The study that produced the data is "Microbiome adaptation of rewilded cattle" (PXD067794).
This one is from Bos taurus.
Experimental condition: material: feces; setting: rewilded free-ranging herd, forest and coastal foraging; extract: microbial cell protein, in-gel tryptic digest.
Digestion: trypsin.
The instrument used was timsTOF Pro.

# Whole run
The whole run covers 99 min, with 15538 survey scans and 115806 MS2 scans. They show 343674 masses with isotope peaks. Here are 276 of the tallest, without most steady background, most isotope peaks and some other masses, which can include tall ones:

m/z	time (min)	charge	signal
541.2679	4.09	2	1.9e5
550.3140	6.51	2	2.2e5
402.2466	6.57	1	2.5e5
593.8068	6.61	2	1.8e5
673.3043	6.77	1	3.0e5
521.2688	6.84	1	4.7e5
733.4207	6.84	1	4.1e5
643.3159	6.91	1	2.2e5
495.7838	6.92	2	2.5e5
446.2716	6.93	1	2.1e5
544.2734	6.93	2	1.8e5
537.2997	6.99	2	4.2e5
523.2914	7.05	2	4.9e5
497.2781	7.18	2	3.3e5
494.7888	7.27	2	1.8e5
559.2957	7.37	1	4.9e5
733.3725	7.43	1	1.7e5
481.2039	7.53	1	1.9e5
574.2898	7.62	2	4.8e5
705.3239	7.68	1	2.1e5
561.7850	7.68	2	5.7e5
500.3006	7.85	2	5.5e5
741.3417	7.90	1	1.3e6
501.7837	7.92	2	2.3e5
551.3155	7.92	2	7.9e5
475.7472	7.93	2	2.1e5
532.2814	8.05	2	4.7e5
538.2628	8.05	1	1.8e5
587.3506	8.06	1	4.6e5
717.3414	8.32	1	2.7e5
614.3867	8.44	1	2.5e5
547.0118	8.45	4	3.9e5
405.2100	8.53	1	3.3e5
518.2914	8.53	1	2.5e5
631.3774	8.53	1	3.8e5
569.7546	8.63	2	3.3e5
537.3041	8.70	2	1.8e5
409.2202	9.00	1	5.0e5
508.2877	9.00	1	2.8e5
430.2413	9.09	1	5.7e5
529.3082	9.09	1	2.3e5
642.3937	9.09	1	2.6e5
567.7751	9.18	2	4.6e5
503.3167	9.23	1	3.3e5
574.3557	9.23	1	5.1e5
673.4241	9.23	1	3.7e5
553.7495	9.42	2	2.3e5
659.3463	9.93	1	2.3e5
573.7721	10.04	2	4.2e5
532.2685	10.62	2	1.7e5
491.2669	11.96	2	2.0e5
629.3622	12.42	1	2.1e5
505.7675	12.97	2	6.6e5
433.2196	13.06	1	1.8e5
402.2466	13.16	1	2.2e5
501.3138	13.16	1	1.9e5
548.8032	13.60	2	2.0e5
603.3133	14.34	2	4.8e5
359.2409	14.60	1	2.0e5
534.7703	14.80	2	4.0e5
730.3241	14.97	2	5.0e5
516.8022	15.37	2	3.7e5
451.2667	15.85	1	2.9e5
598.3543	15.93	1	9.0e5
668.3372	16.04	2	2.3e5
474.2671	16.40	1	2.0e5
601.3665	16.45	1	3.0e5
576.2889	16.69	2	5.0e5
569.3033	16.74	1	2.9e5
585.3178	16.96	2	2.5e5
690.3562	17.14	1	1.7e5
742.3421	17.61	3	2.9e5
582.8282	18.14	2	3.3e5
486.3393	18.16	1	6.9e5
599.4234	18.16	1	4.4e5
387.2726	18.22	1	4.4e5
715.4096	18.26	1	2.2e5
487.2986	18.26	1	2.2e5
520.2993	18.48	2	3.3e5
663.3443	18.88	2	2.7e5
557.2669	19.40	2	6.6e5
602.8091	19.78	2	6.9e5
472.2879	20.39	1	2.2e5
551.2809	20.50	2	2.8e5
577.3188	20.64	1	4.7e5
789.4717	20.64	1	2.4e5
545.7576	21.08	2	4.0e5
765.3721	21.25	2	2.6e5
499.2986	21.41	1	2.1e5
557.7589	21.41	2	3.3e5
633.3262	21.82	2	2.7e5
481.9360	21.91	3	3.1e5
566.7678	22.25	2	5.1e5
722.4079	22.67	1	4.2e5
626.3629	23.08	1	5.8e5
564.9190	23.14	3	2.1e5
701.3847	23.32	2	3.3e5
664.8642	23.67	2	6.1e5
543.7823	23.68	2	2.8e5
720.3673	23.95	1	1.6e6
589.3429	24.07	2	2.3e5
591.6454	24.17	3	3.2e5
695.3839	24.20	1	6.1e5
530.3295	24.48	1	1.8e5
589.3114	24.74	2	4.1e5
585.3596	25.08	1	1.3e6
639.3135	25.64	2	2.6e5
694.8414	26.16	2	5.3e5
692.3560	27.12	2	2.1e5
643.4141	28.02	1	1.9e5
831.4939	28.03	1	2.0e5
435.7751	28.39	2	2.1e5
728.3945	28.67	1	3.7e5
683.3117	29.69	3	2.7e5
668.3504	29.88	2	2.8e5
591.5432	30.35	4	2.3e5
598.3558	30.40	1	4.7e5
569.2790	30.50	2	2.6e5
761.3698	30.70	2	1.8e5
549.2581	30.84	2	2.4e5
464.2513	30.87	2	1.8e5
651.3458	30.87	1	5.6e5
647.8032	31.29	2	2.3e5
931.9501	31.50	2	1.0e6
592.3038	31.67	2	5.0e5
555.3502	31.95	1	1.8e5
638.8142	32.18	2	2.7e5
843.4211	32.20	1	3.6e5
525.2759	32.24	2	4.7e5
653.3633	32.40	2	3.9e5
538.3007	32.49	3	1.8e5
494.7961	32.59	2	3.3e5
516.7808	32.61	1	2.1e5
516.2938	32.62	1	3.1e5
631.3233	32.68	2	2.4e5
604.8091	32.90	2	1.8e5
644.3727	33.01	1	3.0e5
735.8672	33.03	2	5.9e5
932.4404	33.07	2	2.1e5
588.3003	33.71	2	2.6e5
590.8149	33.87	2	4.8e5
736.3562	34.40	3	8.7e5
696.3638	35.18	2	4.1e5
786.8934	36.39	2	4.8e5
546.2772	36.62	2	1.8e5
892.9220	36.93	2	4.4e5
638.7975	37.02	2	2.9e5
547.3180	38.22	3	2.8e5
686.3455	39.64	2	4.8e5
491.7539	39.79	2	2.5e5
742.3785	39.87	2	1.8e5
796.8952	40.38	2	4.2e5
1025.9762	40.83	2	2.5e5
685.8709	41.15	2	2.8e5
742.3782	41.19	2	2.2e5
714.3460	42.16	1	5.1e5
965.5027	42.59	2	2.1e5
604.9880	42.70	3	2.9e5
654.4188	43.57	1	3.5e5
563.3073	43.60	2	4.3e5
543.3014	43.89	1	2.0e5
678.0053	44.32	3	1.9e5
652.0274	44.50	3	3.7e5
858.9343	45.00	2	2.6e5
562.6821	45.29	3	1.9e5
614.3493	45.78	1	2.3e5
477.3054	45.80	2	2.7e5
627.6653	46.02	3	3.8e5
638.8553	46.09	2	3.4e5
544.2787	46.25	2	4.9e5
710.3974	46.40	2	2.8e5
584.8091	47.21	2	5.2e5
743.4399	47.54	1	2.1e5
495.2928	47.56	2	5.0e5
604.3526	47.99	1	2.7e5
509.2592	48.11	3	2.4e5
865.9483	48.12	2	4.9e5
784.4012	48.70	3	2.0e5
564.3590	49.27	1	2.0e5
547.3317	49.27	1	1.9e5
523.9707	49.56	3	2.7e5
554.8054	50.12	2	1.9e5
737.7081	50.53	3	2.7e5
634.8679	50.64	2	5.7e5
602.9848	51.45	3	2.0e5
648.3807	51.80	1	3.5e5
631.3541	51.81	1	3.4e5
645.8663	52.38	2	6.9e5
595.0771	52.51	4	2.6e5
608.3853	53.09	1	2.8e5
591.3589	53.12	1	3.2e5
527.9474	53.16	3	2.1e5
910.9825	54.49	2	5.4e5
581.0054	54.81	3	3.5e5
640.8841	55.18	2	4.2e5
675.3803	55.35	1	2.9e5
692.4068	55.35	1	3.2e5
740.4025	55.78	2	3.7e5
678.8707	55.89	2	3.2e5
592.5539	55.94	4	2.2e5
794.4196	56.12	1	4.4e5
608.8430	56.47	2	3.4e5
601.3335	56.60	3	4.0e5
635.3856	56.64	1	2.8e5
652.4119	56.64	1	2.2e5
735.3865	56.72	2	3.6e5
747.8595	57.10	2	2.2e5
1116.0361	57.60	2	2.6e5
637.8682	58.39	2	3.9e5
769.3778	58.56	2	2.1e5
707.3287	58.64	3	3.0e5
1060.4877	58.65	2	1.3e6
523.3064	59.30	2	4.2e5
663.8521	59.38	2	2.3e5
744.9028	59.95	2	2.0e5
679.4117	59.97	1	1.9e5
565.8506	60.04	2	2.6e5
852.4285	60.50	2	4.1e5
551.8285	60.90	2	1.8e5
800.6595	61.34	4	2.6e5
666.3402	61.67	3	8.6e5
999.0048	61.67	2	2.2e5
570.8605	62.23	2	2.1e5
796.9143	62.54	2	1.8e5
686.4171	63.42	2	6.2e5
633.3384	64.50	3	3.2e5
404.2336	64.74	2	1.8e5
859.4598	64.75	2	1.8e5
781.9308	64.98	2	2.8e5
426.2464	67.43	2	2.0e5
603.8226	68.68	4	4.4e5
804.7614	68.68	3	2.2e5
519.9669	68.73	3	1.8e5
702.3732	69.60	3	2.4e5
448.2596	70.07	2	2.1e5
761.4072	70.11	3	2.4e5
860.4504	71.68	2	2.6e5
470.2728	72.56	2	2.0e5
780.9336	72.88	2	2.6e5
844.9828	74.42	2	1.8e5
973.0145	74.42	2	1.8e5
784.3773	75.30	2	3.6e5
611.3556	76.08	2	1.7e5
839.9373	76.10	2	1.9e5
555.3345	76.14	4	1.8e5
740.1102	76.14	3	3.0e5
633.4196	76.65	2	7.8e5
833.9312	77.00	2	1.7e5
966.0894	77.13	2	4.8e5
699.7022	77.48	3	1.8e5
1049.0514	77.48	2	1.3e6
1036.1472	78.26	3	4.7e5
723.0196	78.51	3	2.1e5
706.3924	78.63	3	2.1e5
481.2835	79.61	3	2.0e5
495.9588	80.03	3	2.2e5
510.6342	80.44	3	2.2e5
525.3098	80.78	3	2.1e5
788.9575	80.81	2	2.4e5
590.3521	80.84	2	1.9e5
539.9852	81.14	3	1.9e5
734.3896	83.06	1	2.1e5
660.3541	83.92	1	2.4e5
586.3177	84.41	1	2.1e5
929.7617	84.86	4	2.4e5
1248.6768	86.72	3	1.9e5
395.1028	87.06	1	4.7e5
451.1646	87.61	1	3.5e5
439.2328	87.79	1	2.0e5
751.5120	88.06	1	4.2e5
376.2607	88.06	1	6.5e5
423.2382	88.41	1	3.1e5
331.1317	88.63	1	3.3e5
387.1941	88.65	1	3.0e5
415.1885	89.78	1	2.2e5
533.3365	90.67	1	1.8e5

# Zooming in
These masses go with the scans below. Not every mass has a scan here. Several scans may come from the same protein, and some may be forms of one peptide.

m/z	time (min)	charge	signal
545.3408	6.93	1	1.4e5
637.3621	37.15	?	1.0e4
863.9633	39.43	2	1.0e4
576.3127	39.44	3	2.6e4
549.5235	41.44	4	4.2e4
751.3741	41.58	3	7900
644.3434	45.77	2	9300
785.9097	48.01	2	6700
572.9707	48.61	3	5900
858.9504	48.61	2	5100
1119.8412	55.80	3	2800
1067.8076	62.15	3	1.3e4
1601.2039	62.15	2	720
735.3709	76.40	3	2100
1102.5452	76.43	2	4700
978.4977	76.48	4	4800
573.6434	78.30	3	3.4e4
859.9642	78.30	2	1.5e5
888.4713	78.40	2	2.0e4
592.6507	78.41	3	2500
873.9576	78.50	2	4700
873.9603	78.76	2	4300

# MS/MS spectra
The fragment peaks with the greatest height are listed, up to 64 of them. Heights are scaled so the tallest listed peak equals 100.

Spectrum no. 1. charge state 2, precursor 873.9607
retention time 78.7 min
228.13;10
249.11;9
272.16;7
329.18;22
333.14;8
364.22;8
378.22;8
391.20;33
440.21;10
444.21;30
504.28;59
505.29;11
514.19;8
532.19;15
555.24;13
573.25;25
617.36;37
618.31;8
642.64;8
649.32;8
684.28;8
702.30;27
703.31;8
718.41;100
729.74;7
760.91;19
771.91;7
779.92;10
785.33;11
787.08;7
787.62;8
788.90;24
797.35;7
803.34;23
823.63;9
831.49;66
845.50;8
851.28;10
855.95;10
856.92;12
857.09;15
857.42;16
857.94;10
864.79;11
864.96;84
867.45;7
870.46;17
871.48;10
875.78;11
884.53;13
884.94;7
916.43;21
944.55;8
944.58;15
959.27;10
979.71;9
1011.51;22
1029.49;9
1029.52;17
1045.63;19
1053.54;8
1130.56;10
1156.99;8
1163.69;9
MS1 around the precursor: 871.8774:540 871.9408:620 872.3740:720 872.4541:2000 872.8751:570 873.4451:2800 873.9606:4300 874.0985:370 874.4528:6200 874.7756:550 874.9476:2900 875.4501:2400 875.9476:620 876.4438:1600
Peak labels:
m/z 718.41: y6
m/z 864.96: prec-18(2+)
m/z 831.49: y7
m/z 504.28: y4
m/z 617.36: y5
m/z 391.20: y3
m/z 444.21: b5
m/z 702.30: b7
m/z 573.25: b6
m/z 788.90: y14(2+)
m/z 803.34: b8
m/z 1011.51: b10-18
m/z 329.18: b4
m/z 916.43: b9
m/z 1045.63: y9
m/z 1029.52: b10
m/z 944.58: y8
m/z 555.24: b6-18
m/z 785.33: b8-18
m/z 228.13: b3
m/z 1130.56: b11
m/z 684.28: b7-18
Proposed sequence: GLGTDEETILTLLTS[Formyl]R
Chance of being right: 0.55
Other possibilities: GLGTDEETILTLLT[Formyl]SR (0.30)
Positional isomers that this scan does not fully resolve.

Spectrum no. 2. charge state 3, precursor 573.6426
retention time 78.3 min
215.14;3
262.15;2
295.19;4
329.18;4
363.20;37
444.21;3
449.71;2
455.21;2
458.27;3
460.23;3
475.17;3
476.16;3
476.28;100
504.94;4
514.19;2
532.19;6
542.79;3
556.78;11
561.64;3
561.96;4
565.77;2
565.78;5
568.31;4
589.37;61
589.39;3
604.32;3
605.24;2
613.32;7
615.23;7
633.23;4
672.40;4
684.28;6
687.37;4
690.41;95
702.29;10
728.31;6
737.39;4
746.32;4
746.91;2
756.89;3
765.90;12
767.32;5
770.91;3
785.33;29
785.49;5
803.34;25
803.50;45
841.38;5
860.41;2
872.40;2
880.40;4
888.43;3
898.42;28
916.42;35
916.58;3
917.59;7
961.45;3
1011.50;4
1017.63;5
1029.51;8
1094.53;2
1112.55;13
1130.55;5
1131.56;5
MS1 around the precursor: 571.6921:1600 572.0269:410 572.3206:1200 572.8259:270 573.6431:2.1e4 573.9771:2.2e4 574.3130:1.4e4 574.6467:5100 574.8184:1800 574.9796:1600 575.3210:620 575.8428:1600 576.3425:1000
Peak labels:
m/z 476.28: y4
m/z 690.41: y6
m/z 589.37: y5
m/z 803.50: y7
m/z 363.20: y3
m/z 916.42: b9
m/z 785.33: b8-18
m/z 898.42: b9-18
m/z 803.34: b8
m/z 1112.55: b11-18
m/z 765.90: y14-18(2+)
m/z 702.29: b7
m/z 1029.51: b10
m/z 684.28: b7-18
m/z 785.49: y7-18
m/z 1131.56: b11+i
m/z 1130.55: b11
m/z 1017.63: y9
m/z 672.40: y6-18
m/z 1011.50: b10-18
m/z 737.39: y13-18(2+)
m/z 295.19: y5(2+)
m/z 687.37: y12-17(2+)
m/z 329.18: b4
m/z 888.43: a9
m/z 444.21: b5
m/z 916.58: y8
m/z 458.27: y4-18
m/z 475.17: int TDEE
m/z 215.14: int TI
m/z 262.15: y2
Proposed sequence: GLGTDEETILTLLTSR
Chance of being right: 0.99

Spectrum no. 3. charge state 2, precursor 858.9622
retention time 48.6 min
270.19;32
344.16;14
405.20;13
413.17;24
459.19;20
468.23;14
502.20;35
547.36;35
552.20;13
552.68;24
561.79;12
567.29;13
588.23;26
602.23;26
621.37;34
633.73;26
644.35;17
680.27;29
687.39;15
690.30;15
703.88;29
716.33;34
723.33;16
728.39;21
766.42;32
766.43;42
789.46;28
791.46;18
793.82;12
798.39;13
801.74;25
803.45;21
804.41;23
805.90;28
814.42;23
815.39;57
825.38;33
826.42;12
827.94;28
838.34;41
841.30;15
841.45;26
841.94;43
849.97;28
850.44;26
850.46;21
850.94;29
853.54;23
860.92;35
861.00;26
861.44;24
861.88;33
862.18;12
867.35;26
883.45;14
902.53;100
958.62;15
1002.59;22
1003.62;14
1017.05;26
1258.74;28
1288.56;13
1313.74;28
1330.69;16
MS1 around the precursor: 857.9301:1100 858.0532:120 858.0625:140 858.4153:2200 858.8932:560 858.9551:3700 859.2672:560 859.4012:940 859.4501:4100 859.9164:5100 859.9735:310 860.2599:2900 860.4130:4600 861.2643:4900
Peak labels:
m/z 902.53: y8
m/z 815.39: b8
m/z 621.37: y11-17(2+)
m/z 716.33: b7
m/z 766.42: y14(2+)
m/z 849.97: prec-18(2+)
m/z 1258.74: y11
m/z 789.46: y7
m/z 588.23: b6
m/z 850.44: prec-17(2+)
m/z 728.39: b14(2+)
m/z 459.19: b5
m/z 687.39: y12(2+)
m/z 344.16: b4
Proposed sequence: [Carbamidomethyl]-GAGTDEKVLTEIIASR
Chance of being right: 0.60

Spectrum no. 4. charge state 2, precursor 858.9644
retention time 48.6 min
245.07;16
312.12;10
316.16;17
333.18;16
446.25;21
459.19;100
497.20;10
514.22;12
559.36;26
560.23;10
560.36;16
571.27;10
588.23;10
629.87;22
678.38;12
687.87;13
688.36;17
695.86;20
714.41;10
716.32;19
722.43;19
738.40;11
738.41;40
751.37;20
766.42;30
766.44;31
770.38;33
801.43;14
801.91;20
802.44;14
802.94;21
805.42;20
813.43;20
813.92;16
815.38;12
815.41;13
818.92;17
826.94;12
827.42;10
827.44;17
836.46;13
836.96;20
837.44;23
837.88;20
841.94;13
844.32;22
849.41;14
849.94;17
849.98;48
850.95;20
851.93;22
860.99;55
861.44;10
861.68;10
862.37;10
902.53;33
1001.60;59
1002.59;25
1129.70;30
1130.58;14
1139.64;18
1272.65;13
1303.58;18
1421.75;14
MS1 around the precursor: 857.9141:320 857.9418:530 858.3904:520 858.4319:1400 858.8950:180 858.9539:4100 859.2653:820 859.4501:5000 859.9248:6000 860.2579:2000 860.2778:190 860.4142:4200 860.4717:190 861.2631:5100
Peak labels:
m/z 459.19: b5
m/z 1001.60: y9
m/z 902.53: y8
m/z 1129.70: y10
m/z 766.42: y14(2+)
m/z 559.36: y5
m/z 629.87: y11(2+)
m/z 716.32: b7
m/z 316.16: y3-17
m/z 849.94: prec-18(2+)
m/z 333.18: y3
m/z 815.38: b8
m/z 678.38: y12-18(2+)
m/z 571.27: b11-17(2+)
m/z 588.23: b6
Proposed sequence: [Carbamidomethyl]-GAGTDEKVLTEIIASR
Chance of being right: 0.35

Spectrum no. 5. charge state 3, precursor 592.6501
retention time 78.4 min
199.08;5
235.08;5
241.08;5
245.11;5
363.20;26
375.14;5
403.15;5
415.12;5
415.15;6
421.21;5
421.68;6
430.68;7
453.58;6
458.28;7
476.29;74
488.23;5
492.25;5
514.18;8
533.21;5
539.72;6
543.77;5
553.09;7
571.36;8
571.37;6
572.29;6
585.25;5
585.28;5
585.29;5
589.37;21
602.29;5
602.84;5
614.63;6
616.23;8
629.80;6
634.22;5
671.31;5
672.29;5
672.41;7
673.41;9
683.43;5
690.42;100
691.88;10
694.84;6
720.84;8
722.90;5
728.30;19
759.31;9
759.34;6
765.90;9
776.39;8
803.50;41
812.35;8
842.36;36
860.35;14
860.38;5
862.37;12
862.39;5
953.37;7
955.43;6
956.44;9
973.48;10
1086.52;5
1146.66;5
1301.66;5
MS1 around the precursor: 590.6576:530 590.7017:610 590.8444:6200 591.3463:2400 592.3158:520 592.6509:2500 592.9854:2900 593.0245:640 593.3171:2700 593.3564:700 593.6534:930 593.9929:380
Peak labels:
m/z 690.42: y6
m/z 476.29: y4
m/z 803.50: y7
m/z 842.36: b8-18
m/z 363.20: y3
m/z 589.37: y5
m/z 860.35: b8
m/z 765.90: y14-18(2+)
m/z 759.31: b7
m/z 571.36: y5-18
m/z 672.41: y6-18
m/z 955.43: b9-18
m/z 1086.52: b10
m/z 1146.66: y10
Proposed sequence: [Carbamidomethyl]-GLGTDEETILTLLTSR
Chance of being right: 0.40
Other possibilities: GLGTD[Carbamidomethyl]EETILTLLTSR (0.05); GLGTDE[Carbamidomethyl]ETILTLLTSR (0.05)
Positional isomers that this scan does not fully resolve.

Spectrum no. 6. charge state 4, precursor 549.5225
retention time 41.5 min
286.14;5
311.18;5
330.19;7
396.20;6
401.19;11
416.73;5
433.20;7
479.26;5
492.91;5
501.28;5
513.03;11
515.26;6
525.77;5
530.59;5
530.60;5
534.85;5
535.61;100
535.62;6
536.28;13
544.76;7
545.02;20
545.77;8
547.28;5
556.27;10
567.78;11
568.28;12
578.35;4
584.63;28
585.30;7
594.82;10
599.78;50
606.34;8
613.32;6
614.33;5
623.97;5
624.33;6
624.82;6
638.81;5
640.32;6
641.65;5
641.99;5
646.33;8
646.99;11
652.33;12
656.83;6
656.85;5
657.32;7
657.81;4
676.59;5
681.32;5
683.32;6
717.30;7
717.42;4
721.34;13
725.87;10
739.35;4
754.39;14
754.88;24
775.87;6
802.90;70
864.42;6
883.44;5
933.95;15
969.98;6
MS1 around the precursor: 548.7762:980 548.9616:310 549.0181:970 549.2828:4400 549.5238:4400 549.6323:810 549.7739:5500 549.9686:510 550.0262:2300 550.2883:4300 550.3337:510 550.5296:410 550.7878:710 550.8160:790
Peak labels:
m/z 535.61: y14(3+)
m/z 802.90: y14(2+)
m/z 584.63: y15(3+)
m/z 545.02: prec-18(4+)
m/z 933.95: y16(2+)
m/z 652.33: y11(2+)
m/z 725.87: y12(2+)
m/z 594.82: y10(2+)
m/z 416.73: y7(2+)
m/z 311.18: b4-18
m/z 286.14: int VAD
m/z 717.42: y6
Proposed sequence: GTVADFPGFDERADAETLRK
Chance of being right: 0.90

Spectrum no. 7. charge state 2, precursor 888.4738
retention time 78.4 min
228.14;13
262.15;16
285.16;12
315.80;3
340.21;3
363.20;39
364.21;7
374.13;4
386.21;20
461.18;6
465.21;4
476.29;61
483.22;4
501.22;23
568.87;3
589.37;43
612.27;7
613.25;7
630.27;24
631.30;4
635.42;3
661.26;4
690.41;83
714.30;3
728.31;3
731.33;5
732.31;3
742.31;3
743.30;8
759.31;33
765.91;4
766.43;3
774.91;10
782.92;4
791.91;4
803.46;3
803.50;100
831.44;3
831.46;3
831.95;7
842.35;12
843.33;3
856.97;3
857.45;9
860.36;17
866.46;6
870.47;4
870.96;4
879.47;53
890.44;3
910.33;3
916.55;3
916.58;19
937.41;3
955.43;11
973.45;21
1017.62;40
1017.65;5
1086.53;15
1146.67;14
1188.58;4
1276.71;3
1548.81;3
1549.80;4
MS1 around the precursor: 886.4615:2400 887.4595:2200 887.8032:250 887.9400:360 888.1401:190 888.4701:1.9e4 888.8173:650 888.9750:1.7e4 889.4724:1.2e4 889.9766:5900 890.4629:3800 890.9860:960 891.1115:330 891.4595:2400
Compared with scan 2, this peptide measures about 57.03 Da heavier. The peaks in common include that scan's y2, y3, y4, y5, y6, y7, y8 and y9. Shifted by that mass: scan 2's b4 to 386.21, b5 to 501.22, b7 to 759.31, b8 to 860.36, b9 to 973.45.
Peak labels:
m/z 803.50: y7
m/z 690.41: y6
m/z 476.29: y4
m/z 879.47: prec-18(2+)
m/z 589.37: y5
m/z 1017.62: y9
m/z 363.20: y3
m/z 759.31: b7
m/z 630.27: b6
m/z 501.22: b5
m/z 973.45: b9
m/z 386.21: b4
m/z 916.58: y8
m/z 860.36: b8
m/z 262.15: y2
m/z 1086.53: b10
m/z 1146.67: y10
m/z 228.14: b2
m/z 842.35: b8-18
m/z 285.16: b3
m/z 955.43: b9-18
m/z 774.91: y14(2+)
m/z 612.27: b6-18
m/z 483.22: b5-18
m/z 1549.80: y14+i
m/z 765.91: y14-18(2+)
m/z 831.46: y15(2+)
m/z 1548.81: y14
Proposed sequence: [Carbamidomethyl]-GLGTDEETILTLLTSR
Chance of being right: 0.90

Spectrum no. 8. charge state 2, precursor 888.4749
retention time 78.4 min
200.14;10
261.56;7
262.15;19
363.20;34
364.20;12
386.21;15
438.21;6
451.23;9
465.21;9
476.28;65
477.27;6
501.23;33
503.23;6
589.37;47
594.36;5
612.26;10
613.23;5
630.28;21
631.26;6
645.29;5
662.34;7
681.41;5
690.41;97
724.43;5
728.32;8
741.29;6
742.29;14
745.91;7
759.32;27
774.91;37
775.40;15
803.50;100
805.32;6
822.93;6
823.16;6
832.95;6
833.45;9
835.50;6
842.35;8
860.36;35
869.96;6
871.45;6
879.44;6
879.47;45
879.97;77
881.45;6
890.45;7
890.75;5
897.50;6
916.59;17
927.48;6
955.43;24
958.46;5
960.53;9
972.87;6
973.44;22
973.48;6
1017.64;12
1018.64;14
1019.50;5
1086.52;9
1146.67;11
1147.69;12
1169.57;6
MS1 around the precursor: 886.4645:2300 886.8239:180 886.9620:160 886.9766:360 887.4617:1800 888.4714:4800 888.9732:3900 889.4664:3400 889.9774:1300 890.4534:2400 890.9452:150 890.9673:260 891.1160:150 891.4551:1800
Same precursor as scan 7 and at about the same time. Shared peaks include that scan's y4, y5, y6, y7, y8, y9, y10 and y14(2+).
Peak labels:
m/z 803.50: y7
m/z 690.41: y6
m/z 879.97: prec-17(2+)
m/z 476.28: y4
m/z 589.37: y5
m/z 879.47: prec-18(2+)
m/z 774.91: y14(2+)
m/z 860.36: b8
m/z 363.20: y3
m/z 501.23: b5
m/z 759.32: b7
m/z 955.43: b9-18
m/z 973.44: b9
m/z 630.28: b6
m/z 262.15: y2
m/z 916.59: y8
m/z 386.21: b4
m/z 1018.64: y9+i
m/z 1017.64: y9
m/z 1146.67: y10
m/z 612.26: b6-18
m/z 1086.52: b10
m/z 842.35: b8-18
m/z 822.93: y15-17(2+)
m/z 741.29: b7-18
m/z 1169.57: b11-18
Proposed sequence: [Carbamidomethyl]-GLGTDEETILTLLTSR
Chance of being right: 0.70

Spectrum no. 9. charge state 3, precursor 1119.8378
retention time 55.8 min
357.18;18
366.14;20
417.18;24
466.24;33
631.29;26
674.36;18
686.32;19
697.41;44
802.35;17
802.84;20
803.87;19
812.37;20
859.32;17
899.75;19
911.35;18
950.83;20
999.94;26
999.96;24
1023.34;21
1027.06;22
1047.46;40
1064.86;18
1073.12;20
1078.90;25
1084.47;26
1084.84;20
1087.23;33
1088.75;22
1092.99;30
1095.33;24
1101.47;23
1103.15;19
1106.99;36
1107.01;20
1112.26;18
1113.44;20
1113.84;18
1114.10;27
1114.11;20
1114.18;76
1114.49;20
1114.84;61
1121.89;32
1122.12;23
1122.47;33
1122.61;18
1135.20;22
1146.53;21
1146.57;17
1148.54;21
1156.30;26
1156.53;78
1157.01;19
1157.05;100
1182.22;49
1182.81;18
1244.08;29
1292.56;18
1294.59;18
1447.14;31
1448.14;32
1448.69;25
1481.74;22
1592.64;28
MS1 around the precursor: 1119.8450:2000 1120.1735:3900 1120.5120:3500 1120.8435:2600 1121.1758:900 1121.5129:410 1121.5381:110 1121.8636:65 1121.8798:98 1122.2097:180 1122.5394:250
Peak labels:
m/z 1156.53: b20(2+)
m/z 1114.18: prec-17(3+)
m/z 697.41: b6
m/z 1047.46: y19-17(2+)
m/z 1106.99: b19(2+)
m/z 466.24: y3
m/z 999.96: b17(2+)
m/z 812.37: b14-18(2+)
m/z 686.32: y5
m/z 1113.84: prec-18(3+)
m/z 357.18: int EQV
m/z 802.35: y14(2+)
Proposed sequence: RAIEQVYEEEYGSSLEDDVVGDTSGYYQR
Chance of being right: 0.30

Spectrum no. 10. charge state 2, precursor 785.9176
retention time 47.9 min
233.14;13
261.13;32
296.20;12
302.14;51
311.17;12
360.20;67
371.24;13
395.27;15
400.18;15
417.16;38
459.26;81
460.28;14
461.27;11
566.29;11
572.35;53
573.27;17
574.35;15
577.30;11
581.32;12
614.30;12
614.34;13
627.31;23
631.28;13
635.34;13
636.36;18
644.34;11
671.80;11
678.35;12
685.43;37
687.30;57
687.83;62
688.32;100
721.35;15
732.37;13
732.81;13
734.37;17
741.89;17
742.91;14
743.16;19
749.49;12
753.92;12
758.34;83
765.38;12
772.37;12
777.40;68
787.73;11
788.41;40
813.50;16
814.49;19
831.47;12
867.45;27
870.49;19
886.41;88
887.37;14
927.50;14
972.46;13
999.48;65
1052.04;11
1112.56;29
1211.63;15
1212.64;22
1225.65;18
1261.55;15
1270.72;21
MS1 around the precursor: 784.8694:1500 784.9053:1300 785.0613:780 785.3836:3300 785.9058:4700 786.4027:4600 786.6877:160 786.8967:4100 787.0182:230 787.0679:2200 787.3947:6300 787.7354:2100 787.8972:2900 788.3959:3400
Peak labels:
m/z 886.41: y8
m/z 758.34: y7
m/z 459.26: b4
m/z 777.40: prec-17(2+)
m/z 360.20: b3
m/z 999.48: y9
m/z 687.30: y6
m/z 572.35: b5
m/z 302.14: y3
m/z 417.16: y4
m/z 685.43: b6
m/z 261.13: b2
m/z 1112.56: y10
m/z 1212.64: y11+i
m/z 573.27: y5
m/z 813.50: b7
m/z 1211.63: y11
m/z 395.27: b4-64
m/z 233.14: a2
m/z 635.34: b11(2+)
m/z 296.20: b3-64
m/z 749.49: b7-64
m/z 753.92: prec-64(2+)
Proposed sequence: M[Oxidation]LVVLLQANRDPDA
Chance of being right: 0.99

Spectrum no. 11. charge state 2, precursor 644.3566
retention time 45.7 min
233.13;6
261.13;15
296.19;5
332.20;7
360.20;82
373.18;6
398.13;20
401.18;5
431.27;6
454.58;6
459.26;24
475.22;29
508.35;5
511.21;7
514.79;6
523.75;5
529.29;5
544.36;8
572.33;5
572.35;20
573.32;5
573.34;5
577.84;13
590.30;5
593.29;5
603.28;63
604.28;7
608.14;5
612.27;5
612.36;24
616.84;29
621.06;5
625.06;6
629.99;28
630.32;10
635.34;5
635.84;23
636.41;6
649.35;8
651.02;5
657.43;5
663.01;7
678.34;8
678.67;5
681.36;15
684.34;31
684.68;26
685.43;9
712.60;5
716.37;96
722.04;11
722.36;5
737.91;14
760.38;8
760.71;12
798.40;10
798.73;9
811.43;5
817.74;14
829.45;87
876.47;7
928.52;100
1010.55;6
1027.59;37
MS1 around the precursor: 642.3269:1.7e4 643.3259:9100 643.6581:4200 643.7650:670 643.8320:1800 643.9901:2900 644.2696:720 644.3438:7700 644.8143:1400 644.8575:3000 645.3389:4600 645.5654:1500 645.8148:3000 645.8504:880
Against scan 10, the neutral mass is about 283.12 Da lighter. Shared peaks include scan 10's b2, b3, b4, b5 and b6. Moved by the same mass: scan 10's y7 to 475.22 (y4 here), y8 to 603.28 (y5 here), y9 to 716.37 (y6 here), y10 to 829.45 (y7 here), y11 to 928.52 (y8 here).
Peak labels:
m/z 928.52: y8
m/z 716.37: y6
m/z 829.45: y7
m/z 360.20: b3
m/z 603.28: y5
m/z 1027.59: y9
m/z 475.22: y4
m/z 612.36: prec-64(2+)
m/z 459.26: b4
m/z 635.84: prec-17(2+)
m/z 572.35: b5
m/z 261.13: b2
m/z 577.84: b10(2+)
m/z 685.43: b6
m/z 544.36: a5
m/z 332.20: a3
m/z 233.13: a2
m/z 431.27: a4
m/z 1010.55: y9-17
m/z 508.35: b5-64
m/z 657.43: a6
Proposed sequence: M[Oxidation]LVVLLQANRD
Chance of being right: 0.99

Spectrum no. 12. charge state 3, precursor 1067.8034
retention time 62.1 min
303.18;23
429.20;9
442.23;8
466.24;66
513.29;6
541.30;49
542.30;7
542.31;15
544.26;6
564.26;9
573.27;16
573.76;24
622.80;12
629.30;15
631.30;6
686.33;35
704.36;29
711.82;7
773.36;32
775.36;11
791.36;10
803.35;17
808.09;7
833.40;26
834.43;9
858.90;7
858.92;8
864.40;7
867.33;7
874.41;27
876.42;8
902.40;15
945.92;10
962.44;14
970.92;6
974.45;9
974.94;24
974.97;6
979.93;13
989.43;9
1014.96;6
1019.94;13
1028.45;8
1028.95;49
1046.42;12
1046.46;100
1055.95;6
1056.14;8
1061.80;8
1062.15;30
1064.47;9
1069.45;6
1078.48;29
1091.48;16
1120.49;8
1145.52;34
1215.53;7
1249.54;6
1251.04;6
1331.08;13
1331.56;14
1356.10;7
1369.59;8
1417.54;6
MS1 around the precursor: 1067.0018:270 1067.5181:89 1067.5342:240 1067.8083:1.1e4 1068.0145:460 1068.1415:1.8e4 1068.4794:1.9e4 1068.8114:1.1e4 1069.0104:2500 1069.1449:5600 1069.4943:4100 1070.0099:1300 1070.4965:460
Peak labels:
m/z 1046.46: y9
m/z 466.24: y3
m/z 541.30: b5
m/z 686.33: y5
m/z 1145.52: y10
m/z 773.36: y6
m/z 1062.15: prec-17(3+)
m/z 704.36: b6
m/z 874.41: y7
m/z 833.40: b7
m/z 303.18: y2
m/z 1091.48: b9
m/z 573.27: y10(2+)
m/z 629.30: y4
m/z 902.40: y16(2+)
m/z 962.44: b8
m/z 1331.08: y23(2+)
m/z 622.80: y11(2+)
m/z 945.92: y17(2+)
m/z 974.45: y18(2+)
m/z 564.26: y10-18(2+)
m/z 989.43: y8
m/z 1120.49: y20(2+)
m/z 1028.45: y9-18
m/z 442.23: b4
m/z 1061.80: prec-18(3+)
m/z 858.90: y15(2+)
m/z 1249.54: y22(2+)
m/z 1055.95: y19(2+)
Proposed sequence: AIEQVYEEEYGSSLEDDVVGDTSGYYQR
Chance of being right: 0.99

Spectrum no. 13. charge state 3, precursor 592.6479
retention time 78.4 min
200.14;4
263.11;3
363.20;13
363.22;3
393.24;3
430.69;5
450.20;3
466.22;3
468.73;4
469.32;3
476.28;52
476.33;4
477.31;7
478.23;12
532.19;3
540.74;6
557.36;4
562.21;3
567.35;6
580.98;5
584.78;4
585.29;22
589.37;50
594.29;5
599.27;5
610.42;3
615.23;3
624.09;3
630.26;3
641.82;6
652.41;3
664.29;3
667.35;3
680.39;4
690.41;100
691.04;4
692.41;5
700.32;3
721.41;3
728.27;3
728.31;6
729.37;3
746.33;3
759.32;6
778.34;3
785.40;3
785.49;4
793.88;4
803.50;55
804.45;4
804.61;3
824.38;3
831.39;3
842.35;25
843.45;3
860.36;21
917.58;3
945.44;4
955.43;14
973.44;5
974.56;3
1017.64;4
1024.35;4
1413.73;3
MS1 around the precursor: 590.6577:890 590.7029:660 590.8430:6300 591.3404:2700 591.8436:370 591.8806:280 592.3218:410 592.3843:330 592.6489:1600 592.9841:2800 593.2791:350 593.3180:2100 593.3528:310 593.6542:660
Peak labels:
m/z 690.41: y6
m/z 803.50: y7
m/z 476.28: y4
m/z 589.37: y5
m/z 842.35: b8-18
m/z 860.36: b8
m/z 955.43: b9-18
m/z 363.20: y3
m/z 759.32: b7
m/z 973.44: b9
m/z 785.49: y7-18
m/z 393.24: y7-18(2+)
Proposed sequence: [Carbamidomethyl]-GLGTDEETILTLLTSR
Chance of being right: 0.35

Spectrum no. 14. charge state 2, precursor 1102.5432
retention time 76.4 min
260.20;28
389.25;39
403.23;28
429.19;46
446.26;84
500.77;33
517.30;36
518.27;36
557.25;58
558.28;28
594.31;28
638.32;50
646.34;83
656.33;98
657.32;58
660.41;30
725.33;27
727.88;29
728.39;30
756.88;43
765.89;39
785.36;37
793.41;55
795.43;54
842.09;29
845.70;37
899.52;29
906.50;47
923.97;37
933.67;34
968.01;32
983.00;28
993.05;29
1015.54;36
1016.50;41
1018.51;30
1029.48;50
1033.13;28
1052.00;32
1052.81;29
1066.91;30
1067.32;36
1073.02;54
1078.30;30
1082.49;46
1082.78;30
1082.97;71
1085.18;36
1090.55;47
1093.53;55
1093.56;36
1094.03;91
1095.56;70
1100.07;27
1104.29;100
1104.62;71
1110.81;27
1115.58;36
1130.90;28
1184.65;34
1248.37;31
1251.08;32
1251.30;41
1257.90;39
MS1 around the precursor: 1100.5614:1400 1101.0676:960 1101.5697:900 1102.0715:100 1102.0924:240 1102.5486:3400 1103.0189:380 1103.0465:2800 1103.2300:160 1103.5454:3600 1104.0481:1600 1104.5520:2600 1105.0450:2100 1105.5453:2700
Peak labels:
m/z 656.33: b6
m/z 1094.03: prec-17(2+)
m/z 446.26: y4
m/z 646.34: y6
m/z 557.25: b5
m/z 793.41: y7
m/z 1093.53: prec-18(2+)
m/z 638.32: b6-18
m/z 906.50: y8
m/z 429.19: b4
m/z 389.25: y3
m/z 765.89: y14-18(2+)
m/z 785.36: b7
m/z 923.97: y17(2+)
m/z 517.30: y5
m/z 260.20: y2
Proposed sequence: IDEAQVEQDAQALFQ[Deamidated]AGELK
Chance of being right: 0.99

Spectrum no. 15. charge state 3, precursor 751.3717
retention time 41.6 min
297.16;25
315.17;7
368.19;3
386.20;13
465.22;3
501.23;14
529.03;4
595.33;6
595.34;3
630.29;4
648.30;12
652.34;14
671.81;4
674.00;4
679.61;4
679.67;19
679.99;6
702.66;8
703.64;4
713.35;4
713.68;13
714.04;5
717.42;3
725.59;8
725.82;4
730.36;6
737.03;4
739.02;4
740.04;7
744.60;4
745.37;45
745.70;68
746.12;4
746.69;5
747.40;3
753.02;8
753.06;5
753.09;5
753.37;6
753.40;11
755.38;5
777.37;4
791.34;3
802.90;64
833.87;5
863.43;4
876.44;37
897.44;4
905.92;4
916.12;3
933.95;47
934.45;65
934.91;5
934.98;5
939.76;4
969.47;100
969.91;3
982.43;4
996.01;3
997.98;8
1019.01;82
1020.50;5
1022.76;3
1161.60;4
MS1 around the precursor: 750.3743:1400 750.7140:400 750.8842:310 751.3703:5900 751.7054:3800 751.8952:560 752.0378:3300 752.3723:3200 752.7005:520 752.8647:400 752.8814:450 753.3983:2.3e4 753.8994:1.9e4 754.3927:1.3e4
Peak labels:
m/z 969.47: y17(2+)
m/z 1019.01: y18(2+)
m/z 745.70: prec-17(3+)
m/z 934.45: y16(2+)+i
m/z 802.90: y14(2+)
m/z 933.95: y16(2+)
m/z 745.37: prec-18(3+)
m/z 876.44: y15(2+)
m/z 297.16: b3-18
m/z 679.67: y18(3+)
m/z 652.34: y11(2+)
m/z 501.23: b5
m/z 386.20: b4
m/z 648.30: b6
m/z 315.17: b3
m/z 630.29: b6-18
m/z 717.42: y6
m/z 368.19: b4-18
Proposed sequence: [Carbamidomethyl]-GTVADFPGFDERADAETLRK
Chance of being right: 0.35

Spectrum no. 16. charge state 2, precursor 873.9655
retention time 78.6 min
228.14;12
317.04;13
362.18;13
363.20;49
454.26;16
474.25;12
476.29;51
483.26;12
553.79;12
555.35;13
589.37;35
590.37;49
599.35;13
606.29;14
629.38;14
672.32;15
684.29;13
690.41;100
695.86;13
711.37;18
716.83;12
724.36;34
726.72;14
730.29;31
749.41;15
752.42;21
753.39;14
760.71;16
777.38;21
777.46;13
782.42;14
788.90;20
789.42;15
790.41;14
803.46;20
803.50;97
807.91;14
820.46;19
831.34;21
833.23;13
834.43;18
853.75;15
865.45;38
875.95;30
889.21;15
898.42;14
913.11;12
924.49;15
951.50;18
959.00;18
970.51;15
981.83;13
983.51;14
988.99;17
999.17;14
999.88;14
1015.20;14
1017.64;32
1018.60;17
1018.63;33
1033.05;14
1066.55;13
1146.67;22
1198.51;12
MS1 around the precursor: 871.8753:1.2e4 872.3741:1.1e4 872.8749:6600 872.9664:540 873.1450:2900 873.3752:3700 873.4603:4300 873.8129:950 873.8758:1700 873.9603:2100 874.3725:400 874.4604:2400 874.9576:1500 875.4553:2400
Against scan 2, the neutral mass is about 28.01 Da heavier. Recurring here: that scan's y3, y4, y5, y6, y7 and y9. Shifted by that mass: that scan's b8 to 831.34.
Peak labels:
m/z 690.41: y6
m/z 803.50: y7
m/z 476.29: y4
m/z 363.20: y3
m/z 865.45: prec-17(2+)
m/z 589.37: y5
m/z 1017.64: y9
m/z 730.29: b7
m/z 1146.67: y10
m/z 831.34: b8
m/z 788.90: y14(2+)
m/z 695.86: y12(2+)
m/z 228.14: b3
Proposed sequence: GLGT[Formyl]DEETILTLLTSR
Chance of being right: 0.65
Other possibilities: [Formyl]-GLGTDEETILTLLTSR (0.20)
Positional isomers that this scan does not fully resolve.

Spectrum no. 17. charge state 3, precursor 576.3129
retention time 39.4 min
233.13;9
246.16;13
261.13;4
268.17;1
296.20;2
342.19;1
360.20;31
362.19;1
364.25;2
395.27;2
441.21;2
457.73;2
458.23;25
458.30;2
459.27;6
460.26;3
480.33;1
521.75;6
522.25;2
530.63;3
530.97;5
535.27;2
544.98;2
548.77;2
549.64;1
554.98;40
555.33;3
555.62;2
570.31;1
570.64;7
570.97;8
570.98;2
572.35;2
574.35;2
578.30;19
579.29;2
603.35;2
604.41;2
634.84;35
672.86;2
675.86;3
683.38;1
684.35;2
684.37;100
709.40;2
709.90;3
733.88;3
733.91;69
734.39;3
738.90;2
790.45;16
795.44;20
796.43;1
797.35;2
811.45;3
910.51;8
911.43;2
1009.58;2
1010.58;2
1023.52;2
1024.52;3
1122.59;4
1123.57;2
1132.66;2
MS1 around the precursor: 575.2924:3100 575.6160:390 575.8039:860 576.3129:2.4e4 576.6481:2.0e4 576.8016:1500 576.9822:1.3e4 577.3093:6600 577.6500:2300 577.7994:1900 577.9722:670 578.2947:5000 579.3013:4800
Compared with scan 10, this peptide measures about 156.10 Da heavier. The peaks in common include scan 10's b2, b3, b4 and b5. Moved by the same mass: that scan's y3 to 458.23 (y4 here).
Peak labels:
m/z 684.37: y12(2+)
m/z 733.91: y13(2+)
m/z 554.98: prec-64(3+)
m/z 634.84: y11(2+)
m/z 360.20: b3
m/z 458.23: y4
m/z 578.30: y10(2+)
m/z 790.45: y14(2+)
m/z 246.16: y2
m/z 233.13: a2
m/z 570.64: prec-17(3+)
m/z 521.75: y9(2+)
m/z 459.27: b4
m/z 261.13: b2
m/z 675.86: y12-17(2+)
m/z 441.21: y4-17
m/z 395.27: b4-64
m/z 572.35: b5
m/z 457.73: y8(2+)
m/z 570.31: prec-18(3+)
m/z 342.19: b3-18
Proposed sequence: M[Oxidation]LVVLLQANRDPDAR
Chance of being right: 0.99

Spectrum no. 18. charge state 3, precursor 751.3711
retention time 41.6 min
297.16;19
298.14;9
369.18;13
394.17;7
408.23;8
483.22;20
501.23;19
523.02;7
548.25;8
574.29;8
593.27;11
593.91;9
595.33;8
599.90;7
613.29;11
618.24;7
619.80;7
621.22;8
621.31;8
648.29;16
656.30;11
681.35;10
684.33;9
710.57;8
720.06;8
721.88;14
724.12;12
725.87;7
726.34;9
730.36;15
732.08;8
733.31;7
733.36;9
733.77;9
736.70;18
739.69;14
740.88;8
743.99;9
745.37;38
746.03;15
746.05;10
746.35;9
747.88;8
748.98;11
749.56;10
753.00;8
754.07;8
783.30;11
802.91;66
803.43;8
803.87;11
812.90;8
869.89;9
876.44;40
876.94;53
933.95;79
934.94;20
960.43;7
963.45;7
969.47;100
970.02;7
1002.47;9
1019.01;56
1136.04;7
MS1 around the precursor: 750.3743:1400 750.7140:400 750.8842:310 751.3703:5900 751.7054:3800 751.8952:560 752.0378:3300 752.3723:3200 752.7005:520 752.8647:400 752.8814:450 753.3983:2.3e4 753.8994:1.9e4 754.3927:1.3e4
Peak labels: none
Proposed sequence: unknown

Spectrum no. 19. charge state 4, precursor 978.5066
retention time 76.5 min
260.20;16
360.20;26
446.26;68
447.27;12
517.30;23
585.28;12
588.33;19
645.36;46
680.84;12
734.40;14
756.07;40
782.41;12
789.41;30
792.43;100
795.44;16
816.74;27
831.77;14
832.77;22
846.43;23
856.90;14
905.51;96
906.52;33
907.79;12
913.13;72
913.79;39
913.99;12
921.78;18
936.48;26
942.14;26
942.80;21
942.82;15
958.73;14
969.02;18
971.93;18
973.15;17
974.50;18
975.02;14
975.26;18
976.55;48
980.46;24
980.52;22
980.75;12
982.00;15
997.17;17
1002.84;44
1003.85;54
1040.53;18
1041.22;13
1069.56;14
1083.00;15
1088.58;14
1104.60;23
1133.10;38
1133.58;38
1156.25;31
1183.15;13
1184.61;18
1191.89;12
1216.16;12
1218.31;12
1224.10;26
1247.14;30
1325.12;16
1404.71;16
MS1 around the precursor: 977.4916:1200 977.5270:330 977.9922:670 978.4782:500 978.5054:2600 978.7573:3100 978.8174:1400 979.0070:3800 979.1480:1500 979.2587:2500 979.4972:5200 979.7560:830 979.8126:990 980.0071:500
Relative to scan 14, this peptide measures about 1706.93 Da heavier. Shared peaks include scan 14's y2, y4 and y5.
Peak labels:
m/z 792.43: y7
m/z 905.51: y8
m/z 446.26: y4
m/z 976.55: y9
m/z 645.36: y6
m/z 1002.84: b27(3+)
m/z 1133.10: b20(2+)
m/z 1247.14: b22(2+)
m/z 360.20: b3
m/z 936.48: b25(3+)
m/z 517.30: y5
m/z 1104.60: y10
m/z 588.33: y11(2+)
m/z 1040.53: b28(3+)
m/z 1184.61: y32(3+)
m/z 969.02: b17(2+)
m/z 260.20: y2
m/z 831.77: b22(3+)
Proposed sequence: M[Oxidation]LVVLLQANRDPDARIDEAQVEQDAQALFQAGELK
Chance of being right: 0.90

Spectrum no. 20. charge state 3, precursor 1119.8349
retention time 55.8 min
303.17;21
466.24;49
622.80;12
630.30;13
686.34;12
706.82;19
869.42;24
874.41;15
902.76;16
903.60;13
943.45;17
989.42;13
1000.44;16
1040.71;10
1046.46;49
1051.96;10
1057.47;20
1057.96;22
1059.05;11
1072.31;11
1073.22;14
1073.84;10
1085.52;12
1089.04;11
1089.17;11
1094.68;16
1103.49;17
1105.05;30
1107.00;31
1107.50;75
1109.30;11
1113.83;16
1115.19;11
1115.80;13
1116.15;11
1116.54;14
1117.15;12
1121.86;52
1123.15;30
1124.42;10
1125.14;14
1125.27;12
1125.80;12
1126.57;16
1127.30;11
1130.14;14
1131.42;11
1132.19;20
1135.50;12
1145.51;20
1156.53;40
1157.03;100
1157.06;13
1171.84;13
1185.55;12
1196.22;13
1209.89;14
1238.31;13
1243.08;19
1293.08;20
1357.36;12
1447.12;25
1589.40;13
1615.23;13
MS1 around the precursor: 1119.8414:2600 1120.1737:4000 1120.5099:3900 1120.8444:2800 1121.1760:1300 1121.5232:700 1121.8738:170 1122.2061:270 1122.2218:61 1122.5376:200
Relative to scan 12, this peptide measures about 156.09 Da heavier. Shared peaks include scan 12's y2, y3, y5, y7, y8, y9, y10 and y11(2+).
Peak labels:
m/z 1157.03: b20(2+)+i
m/z 1107.50: b19(2+)+i
m/z 466.24: y3
m/z 1046.46: y9
m/z 1156.53: b20(2+)
m/z 1107.00: b19(2+)
m/z 869.42: b15-17(2+)
m/z 303.17: y2
m/z 1145.51: y10
m/z 1293.08: b23(2+)
m/z 1057.47: b18(2+)
m/z 1113.83: prec-18(3+)
m/z 874.41: y7
m/z 989.42: y8
m/z 622.80: y11(2+)
m/z 686.34: y5
Proposed sequence: RAIEQVYEEEYGSSLEDDVVGDTSGYYQR
Chance of being right: 0.90

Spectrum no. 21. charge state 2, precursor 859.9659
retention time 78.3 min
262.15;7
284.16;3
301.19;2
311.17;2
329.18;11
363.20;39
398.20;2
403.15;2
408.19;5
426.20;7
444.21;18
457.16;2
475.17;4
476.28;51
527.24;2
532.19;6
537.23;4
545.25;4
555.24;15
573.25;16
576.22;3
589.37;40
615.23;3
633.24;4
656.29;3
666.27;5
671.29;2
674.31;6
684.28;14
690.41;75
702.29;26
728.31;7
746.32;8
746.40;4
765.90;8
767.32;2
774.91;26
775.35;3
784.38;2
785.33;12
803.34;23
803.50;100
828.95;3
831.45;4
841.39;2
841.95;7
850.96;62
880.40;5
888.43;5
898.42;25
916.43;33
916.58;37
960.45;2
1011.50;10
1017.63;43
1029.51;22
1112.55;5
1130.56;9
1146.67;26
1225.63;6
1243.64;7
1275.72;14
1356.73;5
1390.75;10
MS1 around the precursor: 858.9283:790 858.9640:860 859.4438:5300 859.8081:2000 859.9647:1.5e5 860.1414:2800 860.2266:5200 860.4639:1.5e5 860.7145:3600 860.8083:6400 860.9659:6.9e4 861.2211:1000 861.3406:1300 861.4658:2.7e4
Same neutral mass as scan 2, at another charge and at about the same time. Shared peaks include that scan's y2, y3, y4, y5, y6, y7, y8 and y9.
Peak labels:
m/z 803.50: y7
m/z 690.41: y6
m/z 850.96: prec-18(2+)
m/z 476.28: y4
m/z 1017.63: y9
m/z 589.37: y5
m/z 363.20: y3
m/z 916.58: y8
m/z 916.43: b9
m/z 702.29: b7
m/z 774.91: y14(2+)
m/z 1146.67: y10
m/z 898.42: b9-18
m/z 803.34: b8
m/z 1029.51: b10
m/z 444.21: b5
m/z 573.25: b6
m/z 555.24: b6-18
m/z 1275.72: y11
m/z 684.28: b7-18
m/z 785.33: b8-18
m/z 329.18: b4
m/z 1390.75: y12
m/z 1011.50: b10-18
m/z 1130.56: b11
m/z 765.90: y14-18(2+)
m/z 262.15: y2
m/z 1243.64: b12
m/z 426.20: b5-18
m/z 1225.63: b12-18
m/z 888.43: a9
m/z 1356.73: b13
m/z 1112.55: b11-18
m/z 545.25: a6
m/z 746.40: y13(2+)
m/z 475.17: int TDEE
m/z 831.45: y15(2+)
m/z 775.35: a8
m/z 311.17: b4-18
m/z 301.19: a4
m/z 403.15: int GTDE
Proposed sequence: GLGTDEETILTLLTSR
Chance of being right: 0.99

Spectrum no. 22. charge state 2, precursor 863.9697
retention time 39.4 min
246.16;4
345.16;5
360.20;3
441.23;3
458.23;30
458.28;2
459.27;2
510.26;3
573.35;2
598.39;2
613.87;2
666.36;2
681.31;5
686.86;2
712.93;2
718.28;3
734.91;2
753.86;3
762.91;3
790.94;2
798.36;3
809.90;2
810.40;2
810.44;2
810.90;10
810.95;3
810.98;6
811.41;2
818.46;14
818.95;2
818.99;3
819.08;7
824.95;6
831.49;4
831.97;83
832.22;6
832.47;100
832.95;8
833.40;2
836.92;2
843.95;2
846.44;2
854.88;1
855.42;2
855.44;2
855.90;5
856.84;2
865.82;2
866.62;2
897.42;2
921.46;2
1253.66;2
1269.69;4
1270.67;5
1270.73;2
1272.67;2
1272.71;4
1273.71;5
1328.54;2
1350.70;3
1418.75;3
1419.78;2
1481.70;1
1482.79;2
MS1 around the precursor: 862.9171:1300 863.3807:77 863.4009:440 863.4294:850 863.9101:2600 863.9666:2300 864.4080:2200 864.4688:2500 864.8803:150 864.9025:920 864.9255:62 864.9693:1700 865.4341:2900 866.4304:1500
The same neutral mass as scan 17, in a different charge state and at about the same time. Shared peaks include scan 17's b3, b4, y2 and y4.
Peak labels:
m/z 832.47: prec-64(2+)+i
m/z 831.97: prec-64(2+)
m/z 458.23: y4
m/z 1269.69: b11
m/z 246.16: y2
m/z 360.20: b3
m/z 1350.70: y12-17
m/z 459.27: b4
m/z 897.42: y8-17
Proposed sequence: M[Oxidation]LVVLLQANRDPDAR
Chance of being right: 0.90

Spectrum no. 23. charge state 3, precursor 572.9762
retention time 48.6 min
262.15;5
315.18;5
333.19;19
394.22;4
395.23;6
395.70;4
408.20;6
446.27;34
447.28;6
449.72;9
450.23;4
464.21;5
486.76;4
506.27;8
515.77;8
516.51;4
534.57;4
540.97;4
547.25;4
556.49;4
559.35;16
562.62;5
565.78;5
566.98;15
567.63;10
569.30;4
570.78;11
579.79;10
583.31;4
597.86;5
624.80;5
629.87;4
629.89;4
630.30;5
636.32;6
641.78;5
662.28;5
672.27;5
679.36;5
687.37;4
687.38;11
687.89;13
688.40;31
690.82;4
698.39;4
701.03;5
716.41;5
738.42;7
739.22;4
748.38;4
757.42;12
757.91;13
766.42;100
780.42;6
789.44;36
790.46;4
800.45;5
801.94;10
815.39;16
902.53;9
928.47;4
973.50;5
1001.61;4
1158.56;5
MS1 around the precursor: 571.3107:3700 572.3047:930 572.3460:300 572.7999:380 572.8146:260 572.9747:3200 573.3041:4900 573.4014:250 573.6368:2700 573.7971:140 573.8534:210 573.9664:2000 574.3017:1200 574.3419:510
Peak labels:
m/z 766.42: y14(2+)
m/z 789.44: y7
m/z 446.27: y4
m/z 688.40: y6
m/z 333.19: y3
m/z 815.39: b8
m/z 559.35: y5
m/z 566.98: prec-18(3+)
m/z 757.91: y14-17(2+)
m/z 687.89: y12(2+)+i
m/z 757.42: y14-18(2+)
m/z 570.78: b11-18(2+)
m/z 687.38: y12(2+)
m/z 801.94: y15(2+)
m/z 579.79: b11(2+)
m/z 902.53: y8
m/z 506.27: b10-18(2+)
m/z 395.23: y7(2+)
m/z 636.32: b12(2+)
m/z 408.20: b8(2+)
m/z 315.18: y3-18
m/z 262.15: y2
m/z 1158.56: b11
m/z 629.87: y11(2+)
m/z 928.47: b9
m/z 1001.61: y9
Proposed sequence: [Carbamidomethyl]-GAGTDEKVLTEIIASR
Chance of being right: 0.75

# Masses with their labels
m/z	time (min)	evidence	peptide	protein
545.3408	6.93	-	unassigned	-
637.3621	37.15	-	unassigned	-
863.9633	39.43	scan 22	M[Oxidation]LVVLLQANRDPDAR	ANXA5
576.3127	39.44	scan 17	M[Oxidation]LVVLLQANRDPDAR	ANXA5
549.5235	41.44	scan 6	GTVADFPGFDERADAETLRK	ANXA5
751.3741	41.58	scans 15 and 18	[Carbamidomethyl]-GTVADFPGFDERADAETLRK (only a guess)	ANXA5, if the peptide is right
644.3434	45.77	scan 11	M[Oxidation]LVVLLQANRD	ANXA5
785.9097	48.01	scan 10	M[Oxidation]LVVLLQANRDPDA	ANXA5
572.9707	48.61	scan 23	[Carbamidomethyl]-GAGTDEKVLTEIIASR (uncertain)	ANXA5, if the peptide is right
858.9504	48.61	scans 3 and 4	[Carbamidomethyl]-GAGTDEKVLTEIIASR (uncertain)	ANXA5, if the peptide is right
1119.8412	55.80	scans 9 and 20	RAIEQVYEEEYGSSLEDDVVGDTSGYYQR	ANXA5
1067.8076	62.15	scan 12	AIEQVYEEEYGSSLEDDVVGDTSGYYQR	ANXA5
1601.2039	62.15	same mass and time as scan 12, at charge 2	AIEQVYEEEYGSSLEDDVVGDTSGYYQR	ANXA5
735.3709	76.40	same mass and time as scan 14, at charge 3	IDEAQVEQDAQALFQ[Deamidated]AGELK	ANXA5
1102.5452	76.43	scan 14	IDEAQVEQDAQALFQ[Deamidated]AGELK	ANXA5
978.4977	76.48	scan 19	M[Oxidation]LVVLLQANRDPDARIDEAQVEQDAQALFQAGELK	ANXA5
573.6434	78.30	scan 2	GLGTDEETILTLLTSR	ANXA5
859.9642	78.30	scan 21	GLGTDEETILTLLTSR	ANXA5
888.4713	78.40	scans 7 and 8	[Carbamidomethyl]-GLGTDEETILTLLTSR	ANXA5
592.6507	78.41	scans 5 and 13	[Carbamidomethyl]-GLGTDEETILTLLTSR (only a guess)	ANXA5, if the peptide is right
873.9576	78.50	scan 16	GLGT[Formyl]DEETILTLLTSR (site uncertain)	ANXA5
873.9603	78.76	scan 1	GLGTDEETILTLLTS[Formyl]R (site uncertain)	ANXA5

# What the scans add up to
- Scans 1, 2, 6, 7, 10, 11, 12, 14, 16, 17, 19, 20, 21 and 22: 9 peptides of Annexin A5 (ANXA5, P81287). These scans cover residues 7-26, 30-45 and 123-186 of its 321 residues. Scans 3, 4, 5, 8, 9, 13, 15 and 23 may belong here too.